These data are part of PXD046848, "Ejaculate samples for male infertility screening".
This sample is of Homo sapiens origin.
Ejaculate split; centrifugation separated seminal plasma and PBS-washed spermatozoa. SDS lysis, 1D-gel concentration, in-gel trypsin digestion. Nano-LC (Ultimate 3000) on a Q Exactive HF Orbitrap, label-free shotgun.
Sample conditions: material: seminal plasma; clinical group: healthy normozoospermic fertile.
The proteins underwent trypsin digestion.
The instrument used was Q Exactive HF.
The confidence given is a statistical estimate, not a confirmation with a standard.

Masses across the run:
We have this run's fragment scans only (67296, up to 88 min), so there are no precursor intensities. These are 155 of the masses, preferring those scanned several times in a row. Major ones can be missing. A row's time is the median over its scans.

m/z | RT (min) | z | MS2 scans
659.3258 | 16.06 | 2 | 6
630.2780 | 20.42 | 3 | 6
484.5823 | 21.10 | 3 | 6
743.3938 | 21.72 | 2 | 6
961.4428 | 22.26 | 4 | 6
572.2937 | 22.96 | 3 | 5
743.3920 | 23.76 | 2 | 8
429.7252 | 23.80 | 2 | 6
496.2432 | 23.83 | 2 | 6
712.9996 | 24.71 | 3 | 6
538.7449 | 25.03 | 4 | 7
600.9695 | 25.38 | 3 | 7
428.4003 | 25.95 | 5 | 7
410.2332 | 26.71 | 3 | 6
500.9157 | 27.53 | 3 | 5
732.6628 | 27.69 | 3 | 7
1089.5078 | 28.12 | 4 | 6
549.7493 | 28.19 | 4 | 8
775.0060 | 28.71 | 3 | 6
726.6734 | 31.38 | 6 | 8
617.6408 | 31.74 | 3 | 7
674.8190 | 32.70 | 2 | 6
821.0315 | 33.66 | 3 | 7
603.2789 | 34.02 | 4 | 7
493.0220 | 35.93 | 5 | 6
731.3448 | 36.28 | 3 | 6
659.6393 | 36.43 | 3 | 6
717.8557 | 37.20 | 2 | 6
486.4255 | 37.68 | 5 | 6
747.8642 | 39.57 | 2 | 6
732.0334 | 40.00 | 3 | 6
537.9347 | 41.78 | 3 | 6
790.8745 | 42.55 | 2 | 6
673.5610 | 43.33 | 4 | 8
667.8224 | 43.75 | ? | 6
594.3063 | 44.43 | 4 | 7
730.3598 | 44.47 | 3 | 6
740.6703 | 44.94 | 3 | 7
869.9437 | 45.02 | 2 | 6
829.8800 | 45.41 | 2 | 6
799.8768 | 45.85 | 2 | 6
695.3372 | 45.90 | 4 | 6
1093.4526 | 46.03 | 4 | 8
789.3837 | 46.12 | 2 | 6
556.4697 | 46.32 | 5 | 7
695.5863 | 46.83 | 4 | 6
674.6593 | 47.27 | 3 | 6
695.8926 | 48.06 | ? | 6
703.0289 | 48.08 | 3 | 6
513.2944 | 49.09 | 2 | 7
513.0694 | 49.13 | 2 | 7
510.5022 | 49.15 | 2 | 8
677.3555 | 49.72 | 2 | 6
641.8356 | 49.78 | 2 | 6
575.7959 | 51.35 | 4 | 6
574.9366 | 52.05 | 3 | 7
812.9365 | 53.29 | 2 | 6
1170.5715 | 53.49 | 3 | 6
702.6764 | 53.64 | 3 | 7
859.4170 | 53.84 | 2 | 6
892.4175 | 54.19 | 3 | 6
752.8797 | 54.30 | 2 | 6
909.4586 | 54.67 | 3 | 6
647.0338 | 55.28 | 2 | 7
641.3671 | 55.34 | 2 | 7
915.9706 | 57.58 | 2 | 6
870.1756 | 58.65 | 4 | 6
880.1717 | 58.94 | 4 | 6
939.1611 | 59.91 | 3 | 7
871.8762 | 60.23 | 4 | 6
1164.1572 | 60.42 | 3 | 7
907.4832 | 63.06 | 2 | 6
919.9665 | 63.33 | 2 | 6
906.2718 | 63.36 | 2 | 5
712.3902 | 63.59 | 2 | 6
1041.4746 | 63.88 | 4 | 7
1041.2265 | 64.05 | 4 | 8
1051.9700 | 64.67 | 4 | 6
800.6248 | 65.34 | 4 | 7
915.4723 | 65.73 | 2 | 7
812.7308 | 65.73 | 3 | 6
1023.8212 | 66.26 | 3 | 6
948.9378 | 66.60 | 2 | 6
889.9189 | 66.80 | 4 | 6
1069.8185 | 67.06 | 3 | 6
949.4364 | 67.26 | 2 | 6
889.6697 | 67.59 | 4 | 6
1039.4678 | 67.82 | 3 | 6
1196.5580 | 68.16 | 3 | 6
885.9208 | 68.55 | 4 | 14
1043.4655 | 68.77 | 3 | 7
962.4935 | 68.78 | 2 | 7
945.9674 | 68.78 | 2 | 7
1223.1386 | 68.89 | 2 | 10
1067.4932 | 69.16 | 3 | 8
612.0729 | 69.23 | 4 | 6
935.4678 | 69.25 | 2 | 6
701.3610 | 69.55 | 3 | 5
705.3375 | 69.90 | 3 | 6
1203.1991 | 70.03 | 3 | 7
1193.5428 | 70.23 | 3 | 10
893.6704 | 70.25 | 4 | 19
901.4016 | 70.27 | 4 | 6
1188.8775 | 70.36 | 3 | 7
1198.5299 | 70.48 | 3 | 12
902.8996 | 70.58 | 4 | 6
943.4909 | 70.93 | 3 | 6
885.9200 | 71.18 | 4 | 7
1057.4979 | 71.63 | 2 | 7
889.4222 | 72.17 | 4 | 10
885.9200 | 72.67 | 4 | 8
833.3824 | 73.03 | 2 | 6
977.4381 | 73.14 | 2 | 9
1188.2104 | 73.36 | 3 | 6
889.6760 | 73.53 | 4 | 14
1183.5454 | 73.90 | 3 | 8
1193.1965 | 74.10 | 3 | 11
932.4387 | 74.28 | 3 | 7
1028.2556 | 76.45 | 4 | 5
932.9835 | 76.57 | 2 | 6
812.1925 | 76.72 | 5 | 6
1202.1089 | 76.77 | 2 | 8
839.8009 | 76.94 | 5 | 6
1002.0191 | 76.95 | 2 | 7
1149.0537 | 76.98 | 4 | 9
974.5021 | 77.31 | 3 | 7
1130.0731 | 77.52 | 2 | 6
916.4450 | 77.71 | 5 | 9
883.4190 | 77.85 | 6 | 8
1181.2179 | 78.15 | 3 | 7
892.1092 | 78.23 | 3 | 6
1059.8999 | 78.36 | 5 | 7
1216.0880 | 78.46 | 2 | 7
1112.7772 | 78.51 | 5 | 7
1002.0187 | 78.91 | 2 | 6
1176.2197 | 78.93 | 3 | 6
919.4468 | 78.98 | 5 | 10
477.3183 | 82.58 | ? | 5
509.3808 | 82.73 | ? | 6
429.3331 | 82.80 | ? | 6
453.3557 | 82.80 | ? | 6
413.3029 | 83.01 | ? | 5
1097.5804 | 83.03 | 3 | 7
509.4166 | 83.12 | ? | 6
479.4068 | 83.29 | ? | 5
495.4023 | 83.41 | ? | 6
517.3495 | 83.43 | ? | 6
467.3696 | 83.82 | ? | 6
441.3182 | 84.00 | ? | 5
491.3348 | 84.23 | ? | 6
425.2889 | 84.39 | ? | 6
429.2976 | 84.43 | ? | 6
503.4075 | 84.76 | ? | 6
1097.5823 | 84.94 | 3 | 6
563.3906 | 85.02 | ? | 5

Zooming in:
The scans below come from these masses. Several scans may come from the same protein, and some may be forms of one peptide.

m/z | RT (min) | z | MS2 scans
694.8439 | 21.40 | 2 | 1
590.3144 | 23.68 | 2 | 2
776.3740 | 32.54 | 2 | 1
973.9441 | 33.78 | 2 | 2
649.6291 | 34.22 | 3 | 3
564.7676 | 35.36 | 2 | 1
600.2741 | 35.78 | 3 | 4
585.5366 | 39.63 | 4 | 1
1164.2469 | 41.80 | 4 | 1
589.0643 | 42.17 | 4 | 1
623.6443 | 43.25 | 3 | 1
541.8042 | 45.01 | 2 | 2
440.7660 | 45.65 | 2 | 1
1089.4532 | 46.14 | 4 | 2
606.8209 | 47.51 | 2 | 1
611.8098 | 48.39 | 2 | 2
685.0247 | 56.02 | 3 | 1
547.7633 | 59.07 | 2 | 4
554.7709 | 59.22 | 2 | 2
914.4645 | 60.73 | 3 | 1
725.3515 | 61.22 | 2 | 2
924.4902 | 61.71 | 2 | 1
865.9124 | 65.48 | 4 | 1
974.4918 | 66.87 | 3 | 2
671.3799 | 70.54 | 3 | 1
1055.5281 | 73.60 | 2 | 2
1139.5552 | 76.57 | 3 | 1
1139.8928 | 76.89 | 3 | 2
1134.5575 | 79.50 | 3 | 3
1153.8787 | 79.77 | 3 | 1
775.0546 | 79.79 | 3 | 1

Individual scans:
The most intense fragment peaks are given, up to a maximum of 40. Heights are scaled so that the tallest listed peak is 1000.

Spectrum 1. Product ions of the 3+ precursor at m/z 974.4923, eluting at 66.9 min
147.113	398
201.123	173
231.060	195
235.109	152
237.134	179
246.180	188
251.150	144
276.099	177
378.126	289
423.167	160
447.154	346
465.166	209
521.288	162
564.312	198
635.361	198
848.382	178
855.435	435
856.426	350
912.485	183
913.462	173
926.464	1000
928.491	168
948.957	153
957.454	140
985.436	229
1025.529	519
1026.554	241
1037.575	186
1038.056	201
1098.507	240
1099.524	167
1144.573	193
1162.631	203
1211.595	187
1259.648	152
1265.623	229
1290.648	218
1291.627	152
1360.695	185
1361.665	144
First choice: DDFSLGNVHLIGYSLGAHVAGYAGNFVK, probability 99%
Peak assignments: {"y9": 926.464, "y10": 1025.529, "y8": 855.435, "y1": 147.113, "b4-H2O": 447.154, "b3": 378.126, "b10": 1098.507, "b9": 985.436, "y13": 1290.648, "b4": 465.166, "y6": 635.361, "y5": 564.312, "b2": 231.060, "y2": 246.180, "b11": 1211.595, "y18++": 912.485, "int. VH": 237.134, "b8": 848.382, "int. SL": 201.123, "b18++": 948.957, "int. FS": 235.109, "int. HL": 251.150}

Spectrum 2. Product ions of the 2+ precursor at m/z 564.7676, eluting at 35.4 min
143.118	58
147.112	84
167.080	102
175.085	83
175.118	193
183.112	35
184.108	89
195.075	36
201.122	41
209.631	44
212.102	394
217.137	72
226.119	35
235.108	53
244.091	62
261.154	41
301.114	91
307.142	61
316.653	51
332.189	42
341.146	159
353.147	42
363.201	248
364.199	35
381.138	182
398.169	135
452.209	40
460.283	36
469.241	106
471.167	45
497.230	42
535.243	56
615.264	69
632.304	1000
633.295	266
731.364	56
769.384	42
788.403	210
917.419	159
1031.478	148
First choice: PNEGVPGDSTR, probability 99%
Peak assignments: {"y6": 632.304, "b2": 212.102, "b7-H2O": 633.295, "y3": 363.201, "y8": 788.403, "y1": 175.118, "b4-NH3": 381.138, "y9": 917.419, "b3": 341.146, "y10": 1031.478, "b4": 398.169, "a5": 469.241, "int. NEG": 301.114, "a2": 184.108, "y6-NH3": 615.264, "int. NE": 244.091, "y5": 535.243, "y7": 731.364, "y6++": 316.653, "b5": 497.230, "b2-NH3": 195.075}

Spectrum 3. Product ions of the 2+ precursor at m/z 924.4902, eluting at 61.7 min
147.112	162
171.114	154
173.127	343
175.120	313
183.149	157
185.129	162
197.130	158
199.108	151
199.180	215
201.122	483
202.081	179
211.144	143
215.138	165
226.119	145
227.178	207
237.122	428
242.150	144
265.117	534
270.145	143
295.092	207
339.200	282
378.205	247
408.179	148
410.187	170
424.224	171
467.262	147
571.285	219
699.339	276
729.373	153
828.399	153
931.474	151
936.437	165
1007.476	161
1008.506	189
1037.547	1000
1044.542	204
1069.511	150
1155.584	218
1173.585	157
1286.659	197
First choice: SIYPTLEIDIEGELQK, probability 90%
Peak assignments: {"b2": 201.122, "a2": 173.127, "y10-H2O": 1155.584, "y9": 1044.542, "y11": 1286.659, "y1": 147.112, "y10": 1173.585, "y8": 931.474}

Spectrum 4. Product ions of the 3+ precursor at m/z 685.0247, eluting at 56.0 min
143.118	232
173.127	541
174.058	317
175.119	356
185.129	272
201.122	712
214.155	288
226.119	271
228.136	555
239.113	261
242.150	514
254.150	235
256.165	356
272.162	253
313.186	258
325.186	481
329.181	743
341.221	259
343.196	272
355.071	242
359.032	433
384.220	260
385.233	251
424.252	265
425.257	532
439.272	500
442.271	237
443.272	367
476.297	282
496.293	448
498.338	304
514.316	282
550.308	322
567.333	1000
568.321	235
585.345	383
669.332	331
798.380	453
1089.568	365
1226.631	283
First choice: AVTGLQQEHDKQ(deam)KAEELK, probability 60%
Peak assignments: {"b4": 329.181, "y9": 1089.568, "y11-H2O++": 669.332, "y10": 1226.631, "b5-H2O": 424.252, "b3": 272.162, "b5": 442.271, "b3-H2O": 254.150, "a2": 143.118}

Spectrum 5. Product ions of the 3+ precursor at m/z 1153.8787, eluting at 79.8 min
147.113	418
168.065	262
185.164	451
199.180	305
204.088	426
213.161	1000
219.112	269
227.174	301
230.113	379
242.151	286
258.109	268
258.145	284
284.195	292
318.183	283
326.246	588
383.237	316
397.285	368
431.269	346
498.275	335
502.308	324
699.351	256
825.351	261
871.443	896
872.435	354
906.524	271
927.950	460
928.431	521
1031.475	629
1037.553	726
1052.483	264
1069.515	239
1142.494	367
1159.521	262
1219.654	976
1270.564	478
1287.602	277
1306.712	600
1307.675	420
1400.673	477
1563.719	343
First choice: TQYM(ox)DGINIDIEQEVN(deam)C(cam)LSPEYDALTALVK, probability 30%; or TQYM(ox)DGINIDIEQEVNC(cam)LSPEYDALTALVK as its M+1 isotope, probability 20%; or TQYM(ox)DGINIDIEQ(deam)EVNC(cam)LSPEYDALTALVK, probability 5%
The extra dalton could be deamidation or an isotope peak.
Peak assignments for the first candidate: {"y11": 1219.654, "y12": 1306.712, "y1": 147.113, "b2": 230.113, "b9": 1052.483, "b7": 825.351}

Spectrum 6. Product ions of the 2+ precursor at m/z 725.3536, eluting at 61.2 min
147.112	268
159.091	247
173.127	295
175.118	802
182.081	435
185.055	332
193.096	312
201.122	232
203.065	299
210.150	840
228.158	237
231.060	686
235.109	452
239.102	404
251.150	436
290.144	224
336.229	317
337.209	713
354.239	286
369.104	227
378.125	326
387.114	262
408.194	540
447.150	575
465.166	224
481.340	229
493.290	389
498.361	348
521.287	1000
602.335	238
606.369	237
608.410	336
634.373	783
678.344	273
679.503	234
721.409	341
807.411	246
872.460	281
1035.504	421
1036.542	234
Relative to scan 1, the neutral mass is about 1471.76 Da lighter. The peaks in common include scan 1's b2, b3 and b4.
First choice: DDFSLGNVHLIGY, probability 99%
Peak assignments: {"b2": 231.060, "b4-H2O": 447.150, "y1": 182.081, "y2": 239.102, "b3": 378.125, "a2": 203.065, "y8": 872.460, "y5": 602.335, "b4": 465.166}

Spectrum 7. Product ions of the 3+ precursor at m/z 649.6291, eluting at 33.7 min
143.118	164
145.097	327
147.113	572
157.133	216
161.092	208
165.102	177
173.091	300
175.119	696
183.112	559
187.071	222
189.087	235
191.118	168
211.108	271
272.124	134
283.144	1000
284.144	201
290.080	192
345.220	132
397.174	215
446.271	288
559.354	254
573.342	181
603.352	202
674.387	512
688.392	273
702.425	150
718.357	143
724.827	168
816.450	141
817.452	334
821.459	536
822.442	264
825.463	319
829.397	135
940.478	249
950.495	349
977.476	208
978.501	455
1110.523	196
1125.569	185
First choice: YFSTTEDYDHEITGLR, probability 99%
Peak assignments: {"a2": 283.144, "y1": 175.119, "y7": 825.463, "y4": 446.271, "y6": 688.392, "y5": 559.354, "y8": 940.478, "y12++": 724.827, "y3": 345.220}

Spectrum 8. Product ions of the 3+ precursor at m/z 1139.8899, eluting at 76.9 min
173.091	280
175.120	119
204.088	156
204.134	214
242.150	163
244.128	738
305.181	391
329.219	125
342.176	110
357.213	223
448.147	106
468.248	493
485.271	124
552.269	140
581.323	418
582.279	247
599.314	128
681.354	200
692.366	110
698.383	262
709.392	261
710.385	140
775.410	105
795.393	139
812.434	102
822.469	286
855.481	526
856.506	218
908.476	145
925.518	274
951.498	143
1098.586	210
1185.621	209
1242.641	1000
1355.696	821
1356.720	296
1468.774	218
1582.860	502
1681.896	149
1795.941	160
First choice: not identified

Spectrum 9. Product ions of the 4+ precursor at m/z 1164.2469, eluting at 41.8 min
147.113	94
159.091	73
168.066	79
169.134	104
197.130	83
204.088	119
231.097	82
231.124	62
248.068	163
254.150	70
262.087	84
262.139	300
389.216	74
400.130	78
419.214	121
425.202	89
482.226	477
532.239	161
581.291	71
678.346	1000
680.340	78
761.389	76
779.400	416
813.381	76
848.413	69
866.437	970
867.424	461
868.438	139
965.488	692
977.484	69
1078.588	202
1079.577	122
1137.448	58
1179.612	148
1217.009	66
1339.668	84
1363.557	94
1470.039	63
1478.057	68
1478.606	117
First choice: GNKHPINSEWQTDNC(cam)ETC(cam)TC(cam)YETEISC(cam)C(cam)TLVSTPVGYDK, probability 90%
Peak assignments: {"y6": 678.346, "y8": 866.437, "y9": 965.488, "y4": 482.226, "y7": 779.400, "y2": 262.139, "y10": 1078.588, "int. SC(cam)": 248.068, "int. PVGYD": 532.239, "y11": 1179.612, "b4-H2O": 419.214, "int. PV-CO": 169.134, "y23-H2O++": 1363.557, "y1": 147.113, "y3": 425.202, "int. TC(cam)": 262.087, "y12": 1339.668, "int. PV": 197.130, "int. ET": 231.097, "y7-H2O": 761.389, "imm. W": 159.091, "y5": 581.291, "int. PVG": 254.150, "b9": 977.484, "y8-H2O": 848.413, "b24++": 1478.057, "b20++": 1217.009}

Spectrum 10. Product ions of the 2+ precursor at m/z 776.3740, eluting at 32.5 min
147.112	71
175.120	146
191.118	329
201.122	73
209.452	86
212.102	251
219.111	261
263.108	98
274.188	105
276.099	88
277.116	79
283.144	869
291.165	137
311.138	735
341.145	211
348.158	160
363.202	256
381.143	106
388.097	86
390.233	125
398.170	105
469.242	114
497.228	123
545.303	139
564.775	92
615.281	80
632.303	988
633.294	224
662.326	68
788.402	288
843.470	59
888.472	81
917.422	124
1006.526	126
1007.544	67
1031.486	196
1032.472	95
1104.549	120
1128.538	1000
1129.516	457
Compared with scan 2, the neutral mass is about 423.21 Da heavier. Recurring here: that scan's y1, y3, y6, y8, y9 and y10.
First choice: YFIPNEGVPGDSTR, probability 99%
Peak assignments: {"y11": 1128.538, "y6": 632.303, "a2": 283.144, "b2": 311.138, "y8": 788.402, "y3": 363.202, "y10": 1031.486, "y1": 175.120, "y9": 917.422, "int. PNEG": 398.170, "y11++": 564.775, "y6-NH3": 615.281}

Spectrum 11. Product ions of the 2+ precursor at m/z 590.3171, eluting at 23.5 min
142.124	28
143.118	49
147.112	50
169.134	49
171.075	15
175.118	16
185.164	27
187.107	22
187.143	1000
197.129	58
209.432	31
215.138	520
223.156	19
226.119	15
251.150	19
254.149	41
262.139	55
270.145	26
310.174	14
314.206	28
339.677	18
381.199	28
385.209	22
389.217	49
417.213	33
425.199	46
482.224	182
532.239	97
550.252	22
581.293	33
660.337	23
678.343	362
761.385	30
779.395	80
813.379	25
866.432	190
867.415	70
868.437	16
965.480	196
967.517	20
Relative to scan 9, this peptide measures about 3474.34 Da lighter. Shared peaks include scan 9's y2, y3, y4, y5, y6, y7, y8 and y9.
First choice: TLVSTPVGYDK, probability 99%
Peak assignments: {"a2": 187.143, "b2": 215.138, "y6": 678.343, "y9": 965.480, "y8": 866.432, "y4": 482.224, "int. PVGYD": 532.239, "y7": 779.395, "b2-H2O": 197.129, "y2": 262.139, "y1": 147.112, "y3": 425.199, "int. PVG": 254.149, "int. PVGY": 417.213, "y5": 581.293, "y7-H2O": 761.385, "y7-H2O++": 381.199, "b3": 314.206, "y6-H2O": 660.337, "int. VSTP": 385.209, "int. VS": 187.107, "y6++": 339.677}

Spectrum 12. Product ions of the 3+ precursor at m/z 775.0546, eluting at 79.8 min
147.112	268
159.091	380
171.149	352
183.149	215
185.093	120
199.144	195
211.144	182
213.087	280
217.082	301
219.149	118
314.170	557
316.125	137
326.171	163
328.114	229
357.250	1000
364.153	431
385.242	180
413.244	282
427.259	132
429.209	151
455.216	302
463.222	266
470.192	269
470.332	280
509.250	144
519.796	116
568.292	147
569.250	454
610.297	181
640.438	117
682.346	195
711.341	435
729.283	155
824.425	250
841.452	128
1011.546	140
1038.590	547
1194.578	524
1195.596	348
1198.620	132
First choice: SEFVVPDLELPSWLTTGNYR, probability 90%
Peak assignments: {"y10": 1194.578, "y6": 711.341, "b3": 364.153, "imm. W": 159.091, "int. PDLE": 455.216, "b2": 217.082, "b4": 463.222, "y7": 824.425, "y5": 610.297, "int. PDL": 326.171, "y4": 509.250}

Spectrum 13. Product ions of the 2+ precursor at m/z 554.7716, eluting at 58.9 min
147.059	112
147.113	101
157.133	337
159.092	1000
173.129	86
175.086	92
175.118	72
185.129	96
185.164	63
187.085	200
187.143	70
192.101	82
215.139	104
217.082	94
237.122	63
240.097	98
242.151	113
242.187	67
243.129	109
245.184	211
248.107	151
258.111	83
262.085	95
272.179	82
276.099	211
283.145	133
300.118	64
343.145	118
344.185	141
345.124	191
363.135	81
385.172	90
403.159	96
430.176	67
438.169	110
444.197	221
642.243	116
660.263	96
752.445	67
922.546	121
First choice: TC(pam)SVSEWII, probability 40%
Peak assignments: {"imm. W": 159.092, "b4-H2O": 444.197, "y2": 245.184, "b2": 276.099, "b3-H2O": 345.124, "a2": 248.107, "int. SEW": 403.159, "b6-H2O": 660.263, "b3": 363.135}

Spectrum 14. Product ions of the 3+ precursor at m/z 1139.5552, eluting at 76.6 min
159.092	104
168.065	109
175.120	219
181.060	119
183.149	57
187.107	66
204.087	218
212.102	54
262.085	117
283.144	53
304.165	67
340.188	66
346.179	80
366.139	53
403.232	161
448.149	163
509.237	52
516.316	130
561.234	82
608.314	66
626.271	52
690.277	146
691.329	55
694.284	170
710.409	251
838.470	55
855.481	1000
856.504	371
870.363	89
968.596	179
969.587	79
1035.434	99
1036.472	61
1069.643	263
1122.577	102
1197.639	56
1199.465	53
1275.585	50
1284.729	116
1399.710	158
First choice: NM(ox)GEIEPTFYVTLYGTNADSQTLPLEIVER, probability 90%
Peak assignments: {"y7": 855.481, "y9": 1069.643, "y1": 175.120, "y8": 968.596, "b4": 448.149, "y3": 403.232, "b6": 690.277, "y4": 516.316, "b2": 262.085, "y11": 1284.729, "b9": 1035.434, "b8-H2O": 870.363, "b5": 561.234, "int. PTF": 346.179, "y2": 304.165, "int. IEP": 340.188, "int. PTFYV": 608.314, "y7-NH3": 838.470}

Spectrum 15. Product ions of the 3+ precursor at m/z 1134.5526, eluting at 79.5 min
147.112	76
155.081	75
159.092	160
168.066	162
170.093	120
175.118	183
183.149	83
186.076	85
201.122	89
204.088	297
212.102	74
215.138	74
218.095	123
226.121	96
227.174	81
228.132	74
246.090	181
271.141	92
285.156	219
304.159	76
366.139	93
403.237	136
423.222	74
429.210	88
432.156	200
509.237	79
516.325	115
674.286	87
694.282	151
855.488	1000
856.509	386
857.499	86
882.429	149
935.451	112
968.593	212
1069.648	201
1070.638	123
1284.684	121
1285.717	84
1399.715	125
First choice: NMGEIEPTFYVTLYGTNADSQ(deam)TLPLEIVER, probability 45%; or NMGEIEPTFYVTLYGTN(deam)ADSQTLPLEIVER, probability 30%; or NMGEIEPTFYVTLYGTNADSQTLPLEIVER as its M+1 isotope, probability 10%
Peak assignments for the first candidate: {"y7": 855.488, "y8": 968.593, "b4": 432.156, "y1": 175.118, "b2": 246.090, "y3": 403.237, "a2": 218.095, "b6": 674.286, "y11": 1285.717, "y2": 304.159}

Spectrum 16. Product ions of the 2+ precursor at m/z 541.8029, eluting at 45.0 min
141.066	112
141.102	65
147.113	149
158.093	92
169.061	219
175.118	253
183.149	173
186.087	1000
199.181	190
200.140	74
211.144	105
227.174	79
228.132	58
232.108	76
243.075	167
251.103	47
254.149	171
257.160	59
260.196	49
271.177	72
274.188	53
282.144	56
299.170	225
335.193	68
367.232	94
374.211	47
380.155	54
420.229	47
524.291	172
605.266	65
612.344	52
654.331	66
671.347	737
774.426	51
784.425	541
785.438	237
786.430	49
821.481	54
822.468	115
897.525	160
First choice: ANIIFSYVR, probability 99%
Peak assignments: {"b2": 186.087, "y5": 671.347, "y6": 784.425, "y1": 175.118, "b3": 299.170, "b2-NH3": 169.061, "int. II-CO": 199.181, "y4": 524.291, "y7": 897.525, "a2": 158.093, "int. II": 227.174, "int. NI-CO": 200.140, "a3": 271.177, "y5-NH3": 654.331, "y2-NH3": 257.160, "int. NI": 228.132, "b3-NH3": 282.144, "y2": 274.188, "int. SY": 251.103, "y3-NH3": 420.229}

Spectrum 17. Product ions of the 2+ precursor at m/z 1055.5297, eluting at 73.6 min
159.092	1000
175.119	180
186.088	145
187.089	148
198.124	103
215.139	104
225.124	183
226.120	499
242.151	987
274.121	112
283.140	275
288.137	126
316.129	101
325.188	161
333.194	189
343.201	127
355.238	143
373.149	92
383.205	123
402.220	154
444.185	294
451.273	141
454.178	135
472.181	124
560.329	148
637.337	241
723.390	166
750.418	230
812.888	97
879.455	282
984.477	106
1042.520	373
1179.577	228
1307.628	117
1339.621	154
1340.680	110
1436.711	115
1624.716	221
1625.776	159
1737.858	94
First choice: IQLTWEGASQSWYNLWK, probability 90%
Peak assignments: {"imm. W": 159.092, "b2": 242.151, "y2": 333.194, "b2-NH3": 225.124, "y5": 723.390, "int. QLT-H2O": 325.188, "y4": 560.329, "b3": 355.238, "int. QLT": 343.201}

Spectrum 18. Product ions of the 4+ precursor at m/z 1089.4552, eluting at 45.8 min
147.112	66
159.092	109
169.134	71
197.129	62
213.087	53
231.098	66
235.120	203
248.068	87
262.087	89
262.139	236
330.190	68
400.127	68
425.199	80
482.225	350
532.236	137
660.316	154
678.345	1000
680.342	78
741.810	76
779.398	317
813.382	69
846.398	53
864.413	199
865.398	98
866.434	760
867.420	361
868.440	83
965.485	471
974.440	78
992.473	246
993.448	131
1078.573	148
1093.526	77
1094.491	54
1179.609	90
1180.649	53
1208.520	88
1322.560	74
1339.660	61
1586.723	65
Relative to scan 9, the neutral mass is about 299.17 Da lighter. Recurring here: that scan's y4, y6, y7, y8, y9, y10, y11 and y12.
First choice: HPINSEWQTDNC(cam)ETC(cam)TC(cam)YETEISC(cam)C(cam)TLVSTPVGYDK, probability 99%
Peak assignments: {"y6": 678.345, "y8": 866.434, "y9": 965.485, "y4": 482.225, "y7": 779.398, "b8": 992.473, "y2": 262.139, "b2": 235.120, "b7": 864.413, "b6-H2O": 660.316, "y10": 1078.573, "imm. W": 159.092, "y11": 1179.609, "int. TC(cam)": 262.087, "b10": 1208.520, "y3": 425.199, "b8-H2O": 974.440, "b9": 1093.526, "b12++": 741.810, "b11": 1322.560, "int. PV-CO": 169.134, "b3-H2O": 330.190, "y1": 147.112, "int. ET": 231.098, "y14": 1586.723, "int. PV": 197.129, "y12": 1339.660, "int. ET-H2O": 213.087, "b7-H2O": 846.398}

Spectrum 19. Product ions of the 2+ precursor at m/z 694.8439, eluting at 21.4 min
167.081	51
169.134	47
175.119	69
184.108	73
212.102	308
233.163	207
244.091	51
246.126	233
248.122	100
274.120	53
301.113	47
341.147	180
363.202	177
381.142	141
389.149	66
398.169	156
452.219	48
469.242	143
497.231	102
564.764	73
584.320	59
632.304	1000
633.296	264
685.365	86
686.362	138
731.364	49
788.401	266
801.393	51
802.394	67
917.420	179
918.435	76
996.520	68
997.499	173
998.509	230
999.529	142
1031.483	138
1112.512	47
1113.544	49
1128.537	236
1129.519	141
Relative to scan 10, this peptide measures about 163.06 Da lighter. Recurring here: that scan's y1, y3, y6, y8, y9, y10, y11 and y11++.
First choice: FIPNEGVPGDSTR, probability 99%
Peak assignments: {"y6": 632.304, "int. PN": 212.102, "y8": 788.401, "y11": 1128.537, "a2": 233.163, "int. PNE": 341.147, "y9": 917.420, "y3": 363.202, "int. PNEG": 398.169, "y10": 1031.483, "y11++": 564.764, "int. PN-CO": 184.108, "y1": 175.119, "y7": 731.364, "b11": 1113.544, "int. NEG": 301.113}

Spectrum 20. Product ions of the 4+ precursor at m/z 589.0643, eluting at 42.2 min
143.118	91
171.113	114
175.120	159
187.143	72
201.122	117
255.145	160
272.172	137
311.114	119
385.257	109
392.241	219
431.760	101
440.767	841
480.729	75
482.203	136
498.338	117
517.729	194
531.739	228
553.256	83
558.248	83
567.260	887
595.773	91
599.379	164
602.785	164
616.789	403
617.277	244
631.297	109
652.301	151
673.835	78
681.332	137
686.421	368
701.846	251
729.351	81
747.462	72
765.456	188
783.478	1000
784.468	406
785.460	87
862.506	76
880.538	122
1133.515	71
First choice: M(ox)HKEEHEVAVLGPPPSTILPR, probability 90%
Peak assignments: {"y7": 783.478, "y8++": 440.767, "y6": 686.421, "y7++": 392.241, "y7-H2O": 765.456, "y5": 599.379, "y2-NH3": 255.145, "y1": 175.120, "y2": 272.172, "y8": 880.538, "y4": 498.338, "int. VA": 171.113, "y3": 385.257, "y8-H2O++": 431.760, "int. VA-CO": 143.118, "y8-H2O": 862.506}

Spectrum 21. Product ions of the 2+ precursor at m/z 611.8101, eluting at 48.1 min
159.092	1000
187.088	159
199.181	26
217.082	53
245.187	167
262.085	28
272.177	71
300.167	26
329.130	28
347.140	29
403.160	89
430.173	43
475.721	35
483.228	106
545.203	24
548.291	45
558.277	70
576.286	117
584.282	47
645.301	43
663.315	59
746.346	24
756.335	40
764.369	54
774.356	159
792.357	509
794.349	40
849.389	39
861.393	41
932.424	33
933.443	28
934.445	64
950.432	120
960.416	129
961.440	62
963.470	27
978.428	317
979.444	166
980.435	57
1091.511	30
First choice: KTC(cam)SVSEWII, probability 99%
Peak assignments: {"imm. W": 159.092, "b7": 792.357, "b8": 978.428, "y2": 245.187, "b7-H2O": 774.356, "b8-H2O": 960.416, "b5": 576.286, "int. SEW": 403.160, "b5-H2O": 558.277, "b6": 663.315, "int. SE": 217.082, "a5": 548.291, "b6-H2O": 645.301, "b9": 1091.511, "int. C(cam)SV": 347.140, "int. C(cam)SV-H2O": 329.130, "int. TC(cam)": 262.085}

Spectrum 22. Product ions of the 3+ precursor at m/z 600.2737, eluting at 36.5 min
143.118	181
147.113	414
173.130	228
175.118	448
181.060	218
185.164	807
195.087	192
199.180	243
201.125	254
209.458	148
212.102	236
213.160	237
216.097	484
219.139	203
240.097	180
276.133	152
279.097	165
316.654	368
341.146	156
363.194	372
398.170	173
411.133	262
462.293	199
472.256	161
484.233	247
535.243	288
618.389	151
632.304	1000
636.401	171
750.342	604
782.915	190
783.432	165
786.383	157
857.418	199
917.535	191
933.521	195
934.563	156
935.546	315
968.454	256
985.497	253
Compared with scan 10, the neutral mass is about 247.07 Da heavier. Shared peaks include scan 10's y1, y3 and y6.
First choice: SC(cam)YFIPNEGVPGDSTR, probability 80%
Peak assignments: {"y6": 632.304, "b6-H2O": 750.342, "y1": 175.118, "y3": 363.194, "y6++": 316.654, "y5": 535.243, "b3": 411.133, "int. FIPN": 472.256, "int. PNE": 341.146}

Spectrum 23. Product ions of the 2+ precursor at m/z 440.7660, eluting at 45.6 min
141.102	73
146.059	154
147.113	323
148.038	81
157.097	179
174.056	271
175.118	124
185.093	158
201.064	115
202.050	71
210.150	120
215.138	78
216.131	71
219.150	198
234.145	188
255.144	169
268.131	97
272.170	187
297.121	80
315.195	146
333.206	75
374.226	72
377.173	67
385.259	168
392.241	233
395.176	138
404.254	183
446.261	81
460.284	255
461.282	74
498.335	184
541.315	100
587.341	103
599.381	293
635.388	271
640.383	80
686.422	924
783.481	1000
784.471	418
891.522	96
Against scan 20, the neutral mass is about 1472.71 Da lighter. The peaks in common include that scan's y1, y2, y3, y4, y5, y6, y7 and y7++.
First choice: PPSTILPR, probability 95%
Peak assignments: {"y7": 783.481, "y6": 686.422, "y5": 599.381, "y7++": 392.241, "y2": 272.170, "y4": 498.335, "int. PS-CO": 157.097, "y2-NH3": 255.144, "y3": 385.259, "int. PS": 185.093, "y1": 175.118, "int. TI": 215.138}

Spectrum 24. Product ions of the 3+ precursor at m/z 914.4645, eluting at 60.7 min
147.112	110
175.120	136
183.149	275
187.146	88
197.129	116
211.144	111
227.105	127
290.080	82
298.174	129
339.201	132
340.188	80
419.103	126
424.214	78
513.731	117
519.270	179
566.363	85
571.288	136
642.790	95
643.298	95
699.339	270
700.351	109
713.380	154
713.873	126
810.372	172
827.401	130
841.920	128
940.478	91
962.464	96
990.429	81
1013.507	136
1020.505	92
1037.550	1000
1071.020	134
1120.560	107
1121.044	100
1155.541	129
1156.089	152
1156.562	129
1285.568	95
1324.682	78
First choice: LTTIAVDQ(deam)VDAADGRYEVLFLGTDR as its M+2 isotope, probability 75%
Peak assignments: {"y12++": 713.380, "y21++": 1156.089, "y1": 175.120, "y18++": 1013.507, "y19++": 1071.020, "b3-H2O": 298.174, "y15++": 841.920, "b2-H2O": 197.129, "y20++": 1120.560, "y17-NH3++": 940.478, "a2": 187.146}

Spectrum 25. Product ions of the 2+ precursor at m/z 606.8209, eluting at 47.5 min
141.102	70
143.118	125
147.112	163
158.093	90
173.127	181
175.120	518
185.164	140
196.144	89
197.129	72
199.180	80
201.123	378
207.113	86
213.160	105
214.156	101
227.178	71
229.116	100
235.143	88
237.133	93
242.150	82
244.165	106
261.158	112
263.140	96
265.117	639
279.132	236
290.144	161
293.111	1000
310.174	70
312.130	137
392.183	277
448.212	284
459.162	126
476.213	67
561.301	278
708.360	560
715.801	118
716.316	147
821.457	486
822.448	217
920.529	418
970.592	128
First choice: YEVLFLGTDR, probability 90%
Peak assignments: {"b2": 293.111, "a2": 265.117, "y6": 708.360, "y1": 175.120, "y7": 821.457, "y8": 920.529, "y4": 448.212, "y5": 561.301, "b3": 392.183, "b7": 822.448, "y2": 290.144, "int. VL-CO": 185.164, "int. LF": 261.158, "int. VL": 213.160, "y1-NH3": 158.093}

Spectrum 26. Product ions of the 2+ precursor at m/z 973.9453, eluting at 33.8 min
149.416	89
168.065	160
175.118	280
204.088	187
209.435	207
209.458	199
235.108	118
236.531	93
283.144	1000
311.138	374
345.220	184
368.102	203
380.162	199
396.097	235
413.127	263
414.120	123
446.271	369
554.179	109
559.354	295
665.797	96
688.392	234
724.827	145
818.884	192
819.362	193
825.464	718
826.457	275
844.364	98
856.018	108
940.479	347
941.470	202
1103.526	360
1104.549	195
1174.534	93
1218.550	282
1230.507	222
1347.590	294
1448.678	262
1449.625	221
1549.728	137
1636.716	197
The same neutral mass as scan 7, in a different charge state and at about the same time. The peaks in common include scan 7's y1, y3, y4, y5, y6, y7, y8 and y12++.
First choice: YFSTTEDYDHEITGLR, probability 99%
Peak assignments: {"a2": 283.144, "y7": 825.464, "b2": 311.138, "y4": 446.271, "y8": 940.479, "y5": 559.354, "y1": 175.118, "y12": 1448.678, "y6": 688.392, "b3-H2O": 380.162, "y14": 1636.716, "y14++": 818.884, "y3": 345.220, "y12++": 724.827, "y13": 1549.728, "int. FS": 235.108, "y11-NH3++": 665.797}

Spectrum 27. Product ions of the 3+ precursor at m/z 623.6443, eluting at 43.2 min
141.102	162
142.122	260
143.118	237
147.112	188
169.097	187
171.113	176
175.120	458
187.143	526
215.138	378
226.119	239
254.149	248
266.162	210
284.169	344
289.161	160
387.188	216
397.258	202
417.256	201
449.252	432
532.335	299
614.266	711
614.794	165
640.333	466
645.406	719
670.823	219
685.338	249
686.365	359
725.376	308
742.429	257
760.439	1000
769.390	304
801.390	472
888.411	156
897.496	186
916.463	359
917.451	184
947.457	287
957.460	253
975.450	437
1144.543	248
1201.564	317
First choice: ITGLDPAGPMFEGADIHK, probability 99%
Peak assignments: {"a2": 187.143, "y6": 640.333, "b2": 215.138, "y8": 916.463, "y2": 284.169, "y11": 1201.564, "b8": 725.376, "y7": 769.390, "y13++": 685.338, "b3-H2O": 254.149, "y10": 1144.543, "int. PAG": 226.119, "int. TGLD": 387.188, "y2-H2O": 266.162, "y3": 397.258, "y1": 147.112}

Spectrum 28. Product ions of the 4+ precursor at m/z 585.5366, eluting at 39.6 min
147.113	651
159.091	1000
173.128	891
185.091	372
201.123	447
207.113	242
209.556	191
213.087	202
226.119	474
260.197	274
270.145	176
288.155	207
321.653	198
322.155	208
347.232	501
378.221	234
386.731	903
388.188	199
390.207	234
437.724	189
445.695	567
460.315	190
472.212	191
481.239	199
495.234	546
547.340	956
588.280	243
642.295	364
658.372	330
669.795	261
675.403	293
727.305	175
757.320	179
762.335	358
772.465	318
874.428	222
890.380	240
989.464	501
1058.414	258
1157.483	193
First choice: DPAGHFHQVWYDNPQSISLK, probability 99%
Peak assignments: {"imm. W": 159.091, "y5": 547.340, "y7++": 386.731, "int. SI-CO": 173.128, "y1": 147.113, "b8++": 445.695, "b9++": 495.234, "y3": 347.232, "b9": 989.464, "int. PQ": 226.119, "int. SI": 201.123, "a2": 185.091, "b7": 762.335, "y6-NH3": 658.372, "y7": 772.465, "y6": 675.403, "y2": 260.197, "b11++": 669.795, "b10++": 588.280, "b8": 890.380, "y7-NH3++": 378.221, "int. SIS": 288.155, "b2": 213.087, "y4": 460.315, "int. SIS-H2O": 270.145, "b12++": 727.305}

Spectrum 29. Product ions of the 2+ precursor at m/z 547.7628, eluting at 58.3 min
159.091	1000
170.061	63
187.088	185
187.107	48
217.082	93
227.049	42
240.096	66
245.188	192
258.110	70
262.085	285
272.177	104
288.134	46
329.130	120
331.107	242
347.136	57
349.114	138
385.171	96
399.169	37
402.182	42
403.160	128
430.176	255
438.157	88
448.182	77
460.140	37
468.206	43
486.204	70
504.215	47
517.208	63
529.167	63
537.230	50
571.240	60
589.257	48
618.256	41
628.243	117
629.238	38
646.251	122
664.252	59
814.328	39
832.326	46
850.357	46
Against scan 21, the neutral mass is about 128.09 Da lighter. Recurring here: scan 21's y2. Shifted by that mass: that scan's b5 to 448.182 (b4 here), b7 to 664.252 (b6 here).
First choice: TC(cam)SVSEWII, probability 99%
Peak assignments: {"imm. W": 159.091, "b2": 262.085, "b4-H2O": 430.176, "b3-H2O": 331.107, "y2": 245.188, "b3": 349.114, "int. SEW": 403.160, "b6-H2O": 646.251, "int. SE": 217.082, "b4": 448.182, "b5-H2O": 517.208, "b6": 664.252, "int. C(cam)SV": 347.136, "int. SV": 187.107, "b7-H2O": 832.326, "b7": 850.357}

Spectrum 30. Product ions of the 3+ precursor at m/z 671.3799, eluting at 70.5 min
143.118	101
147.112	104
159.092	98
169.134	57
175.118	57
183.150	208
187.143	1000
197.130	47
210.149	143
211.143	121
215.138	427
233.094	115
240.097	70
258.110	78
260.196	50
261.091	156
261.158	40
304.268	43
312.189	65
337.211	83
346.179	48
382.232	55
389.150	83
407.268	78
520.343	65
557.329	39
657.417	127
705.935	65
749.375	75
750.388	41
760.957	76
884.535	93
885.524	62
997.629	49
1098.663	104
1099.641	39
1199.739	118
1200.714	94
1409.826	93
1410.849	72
First choice: TLMEQPLTTLNIHLFIK, probability 99%
Peak assignments: {"a2": 187.143, "b2": 215.138, "int. PL-CO": 183.150, "int. ME": 261.091, "y5": 657.417, "int. PL": 211.143, "y10": 1199.739, "int. ME-CO": 233.094, "y1": 147.112, "y9": 1098.663, "y7": 884.535, "y12": 1409.826, "int. MEQ": 389.150, "y3": 407.268, "int. EQ": 258.110, "y13-NH3++": 760.957, "int. EQ-H2O": 240.097, "int. PLT": 312.189, "y4": 520.343, "y2": 260.196, "y8": 997.629, "b3": 346.179, "b2-H2O": 197.130, "int. LF": 261.158}

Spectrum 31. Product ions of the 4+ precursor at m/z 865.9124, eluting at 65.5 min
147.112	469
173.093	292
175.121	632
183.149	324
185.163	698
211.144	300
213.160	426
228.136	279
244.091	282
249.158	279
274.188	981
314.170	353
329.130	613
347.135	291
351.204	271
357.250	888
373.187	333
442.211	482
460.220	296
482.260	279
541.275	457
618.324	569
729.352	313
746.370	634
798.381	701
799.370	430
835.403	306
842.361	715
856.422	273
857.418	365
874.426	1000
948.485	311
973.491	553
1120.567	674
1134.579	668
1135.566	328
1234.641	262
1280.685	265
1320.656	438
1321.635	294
First choice: LVC(cam)SVPGEDGIETHFDELQDVFVQQTQDVR, probability 90%
Peak assignments: {"y7": 874.426, "y2": 274.188, "a2": 185.163, "y9": 1120.567, "y6": 746.370, "y1": 175.121, "y5": 618.324, "y8": 973.491, "b4-H2O": 442.211, "b5-H2O": 541.275, "b2": 213.160, "y7-NH3": 857.418, "b3": 373.187, "y6-NH3": 729.352, "y21+++": 835.403, "b4": 460.220, "int. VC(cam)S": 347.135, "int. QD": 244.091, "y7-H2O": 856.422}

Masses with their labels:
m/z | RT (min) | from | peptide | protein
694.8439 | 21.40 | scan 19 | FIPNEGVPGDSTR | MSMB
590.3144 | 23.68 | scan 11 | TLVSTPVGYDK | MSMB
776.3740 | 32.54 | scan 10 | YFIPNEGVPGDSTR | MSMB
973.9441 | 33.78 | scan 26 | YFSTTEDYDHEITGLR | ZG16B
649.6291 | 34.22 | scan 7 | YFSTTEDYDHEITGLR | ZG16B
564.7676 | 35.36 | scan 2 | PNEGVPGDSTR | MSMB
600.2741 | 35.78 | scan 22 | SC(cam)YFIPNEGVPGDSTR (uncertain) | MSMB, if the peptide is right
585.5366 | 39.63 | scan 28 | DPAGHFHQVWYDNPQSISLK | CTBS
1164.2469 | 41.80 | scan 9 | GNKHPINSEWQTDNC(cam)ETC(cam)TC(cam)YETEISC(cam)C(cam)TLVSTPVGYDK | MSMB
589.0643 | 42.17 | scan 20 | M(ox)HKEEHEVAVLGPPPSTILPR | IFITM1
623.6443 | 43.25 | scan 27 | ITGLDPAGPMFEGADIHK | LIPG
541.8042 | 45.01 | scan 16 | ANIIFSYVR | TXNDC16
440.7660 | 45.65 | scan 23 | PPSTILPR | IFITM1 (or a close relative)
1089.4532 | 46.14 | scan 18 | HPINSEWQTDNC(cam)ETC(cam)TC(cam)YETEISC(cam)C(cam)TLVSTPVGYDK | MSMB
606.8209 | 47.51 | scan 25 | YEVLFLGTDR | SEMA3F
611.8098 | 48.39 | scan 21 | KTC(cam)SVSEWII | MSMB
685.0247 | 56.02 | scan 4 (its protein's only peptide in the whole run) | AVTGLQQEHDKQ(deam)KAEELK (uncertain) | DST, if the peptide is right (rests on one peptide)
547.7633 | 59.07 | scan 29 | TC(cam)SVSEWII | MSMB
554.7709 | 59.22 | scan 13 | TC(pam)SVSEWII (only a guess) | MSMB, if the peptide is right
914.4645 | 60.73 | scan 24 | LTTIAVDQ(deam)VDAADGRYEVLFLGTDR as its M+2 isotope (uncertain) | SEMA3F, if the peptide is right
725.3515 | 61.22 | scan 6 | DDFSLGNVHLIGY | LIPG
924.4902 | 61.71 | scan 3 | SIYPTLEIDIEGELQK | ADSS2
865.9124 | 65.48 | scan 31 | LVC(cam)SVPGEDGIETHFDELQDVFVQQTQDVR | SEMA3F
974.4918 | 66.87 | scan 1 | DDFSLGNVHLIGYSLGAHVAGYAGNFVK | LIPG
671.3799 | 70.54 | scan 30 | TLMEQPLTTLNIHLFIK | TXNDC16
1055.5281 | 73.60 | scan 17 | IQLTWEGASQSWYNLWK | LIPG
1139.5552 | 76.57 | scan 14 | NM(ox)GEIEPTFYVTLYGTNADSQTLPLEIVER | LIPG
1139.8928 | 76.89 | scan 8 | unlabelled | -
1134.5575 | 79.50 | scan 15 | NMGEIEPTFYVTLYGTNADSQ(deam)TLPLEIVER (modification uncertain) | LIPG
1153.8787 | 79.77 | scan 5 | TQYM(ox)DGINIDIEQEVN(deam)C(cam)LSPEYDALTALVK (only a guess) | CTBS, if the peptide is right
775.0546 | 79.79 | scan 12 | SEFVVPDLELPSWLTTGNYR | GM2A

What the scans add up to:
- Scans 1, 6, 14, 15, 17 and 27: 5 peptides of Endothelial lipase (LIPG, Q9Y5X9). These scans cover residues 156-183, 189-206, 360-389 and 412-428 of its 500 residues.
- Scans 2, 9, 10, 11, 18, 19, 21 and 29: 8 peptides of Beta-microseminoprotein (MSMB, P08118). These scans cover residues 23-36, 43-81 and 105-114 of its 114 residues. Scans 13 and 22 may belong here too.
- Scans 16 and 30: 2 peptides of Thioredoxin domain-containing protein 16 (TXNDC16, Q9P2K2). These scans cover residues 158-166 and 229-245 of its 825 residues.
- Scans 20 and 23: 2 peptides of Interferon-induced transmembrane protein 1 (IFITM1, P13164). These scans cover residues 1-21 of its 125 residues. 1 of the peptides could also come from a close relative.
- Scans 25 and 31: 2 peptides of Semaphorin-3F (SEMA3F, Q13275). These scans cover residues 322-351 and 478-487 of its 785 residues. Scan 24 may belong here too.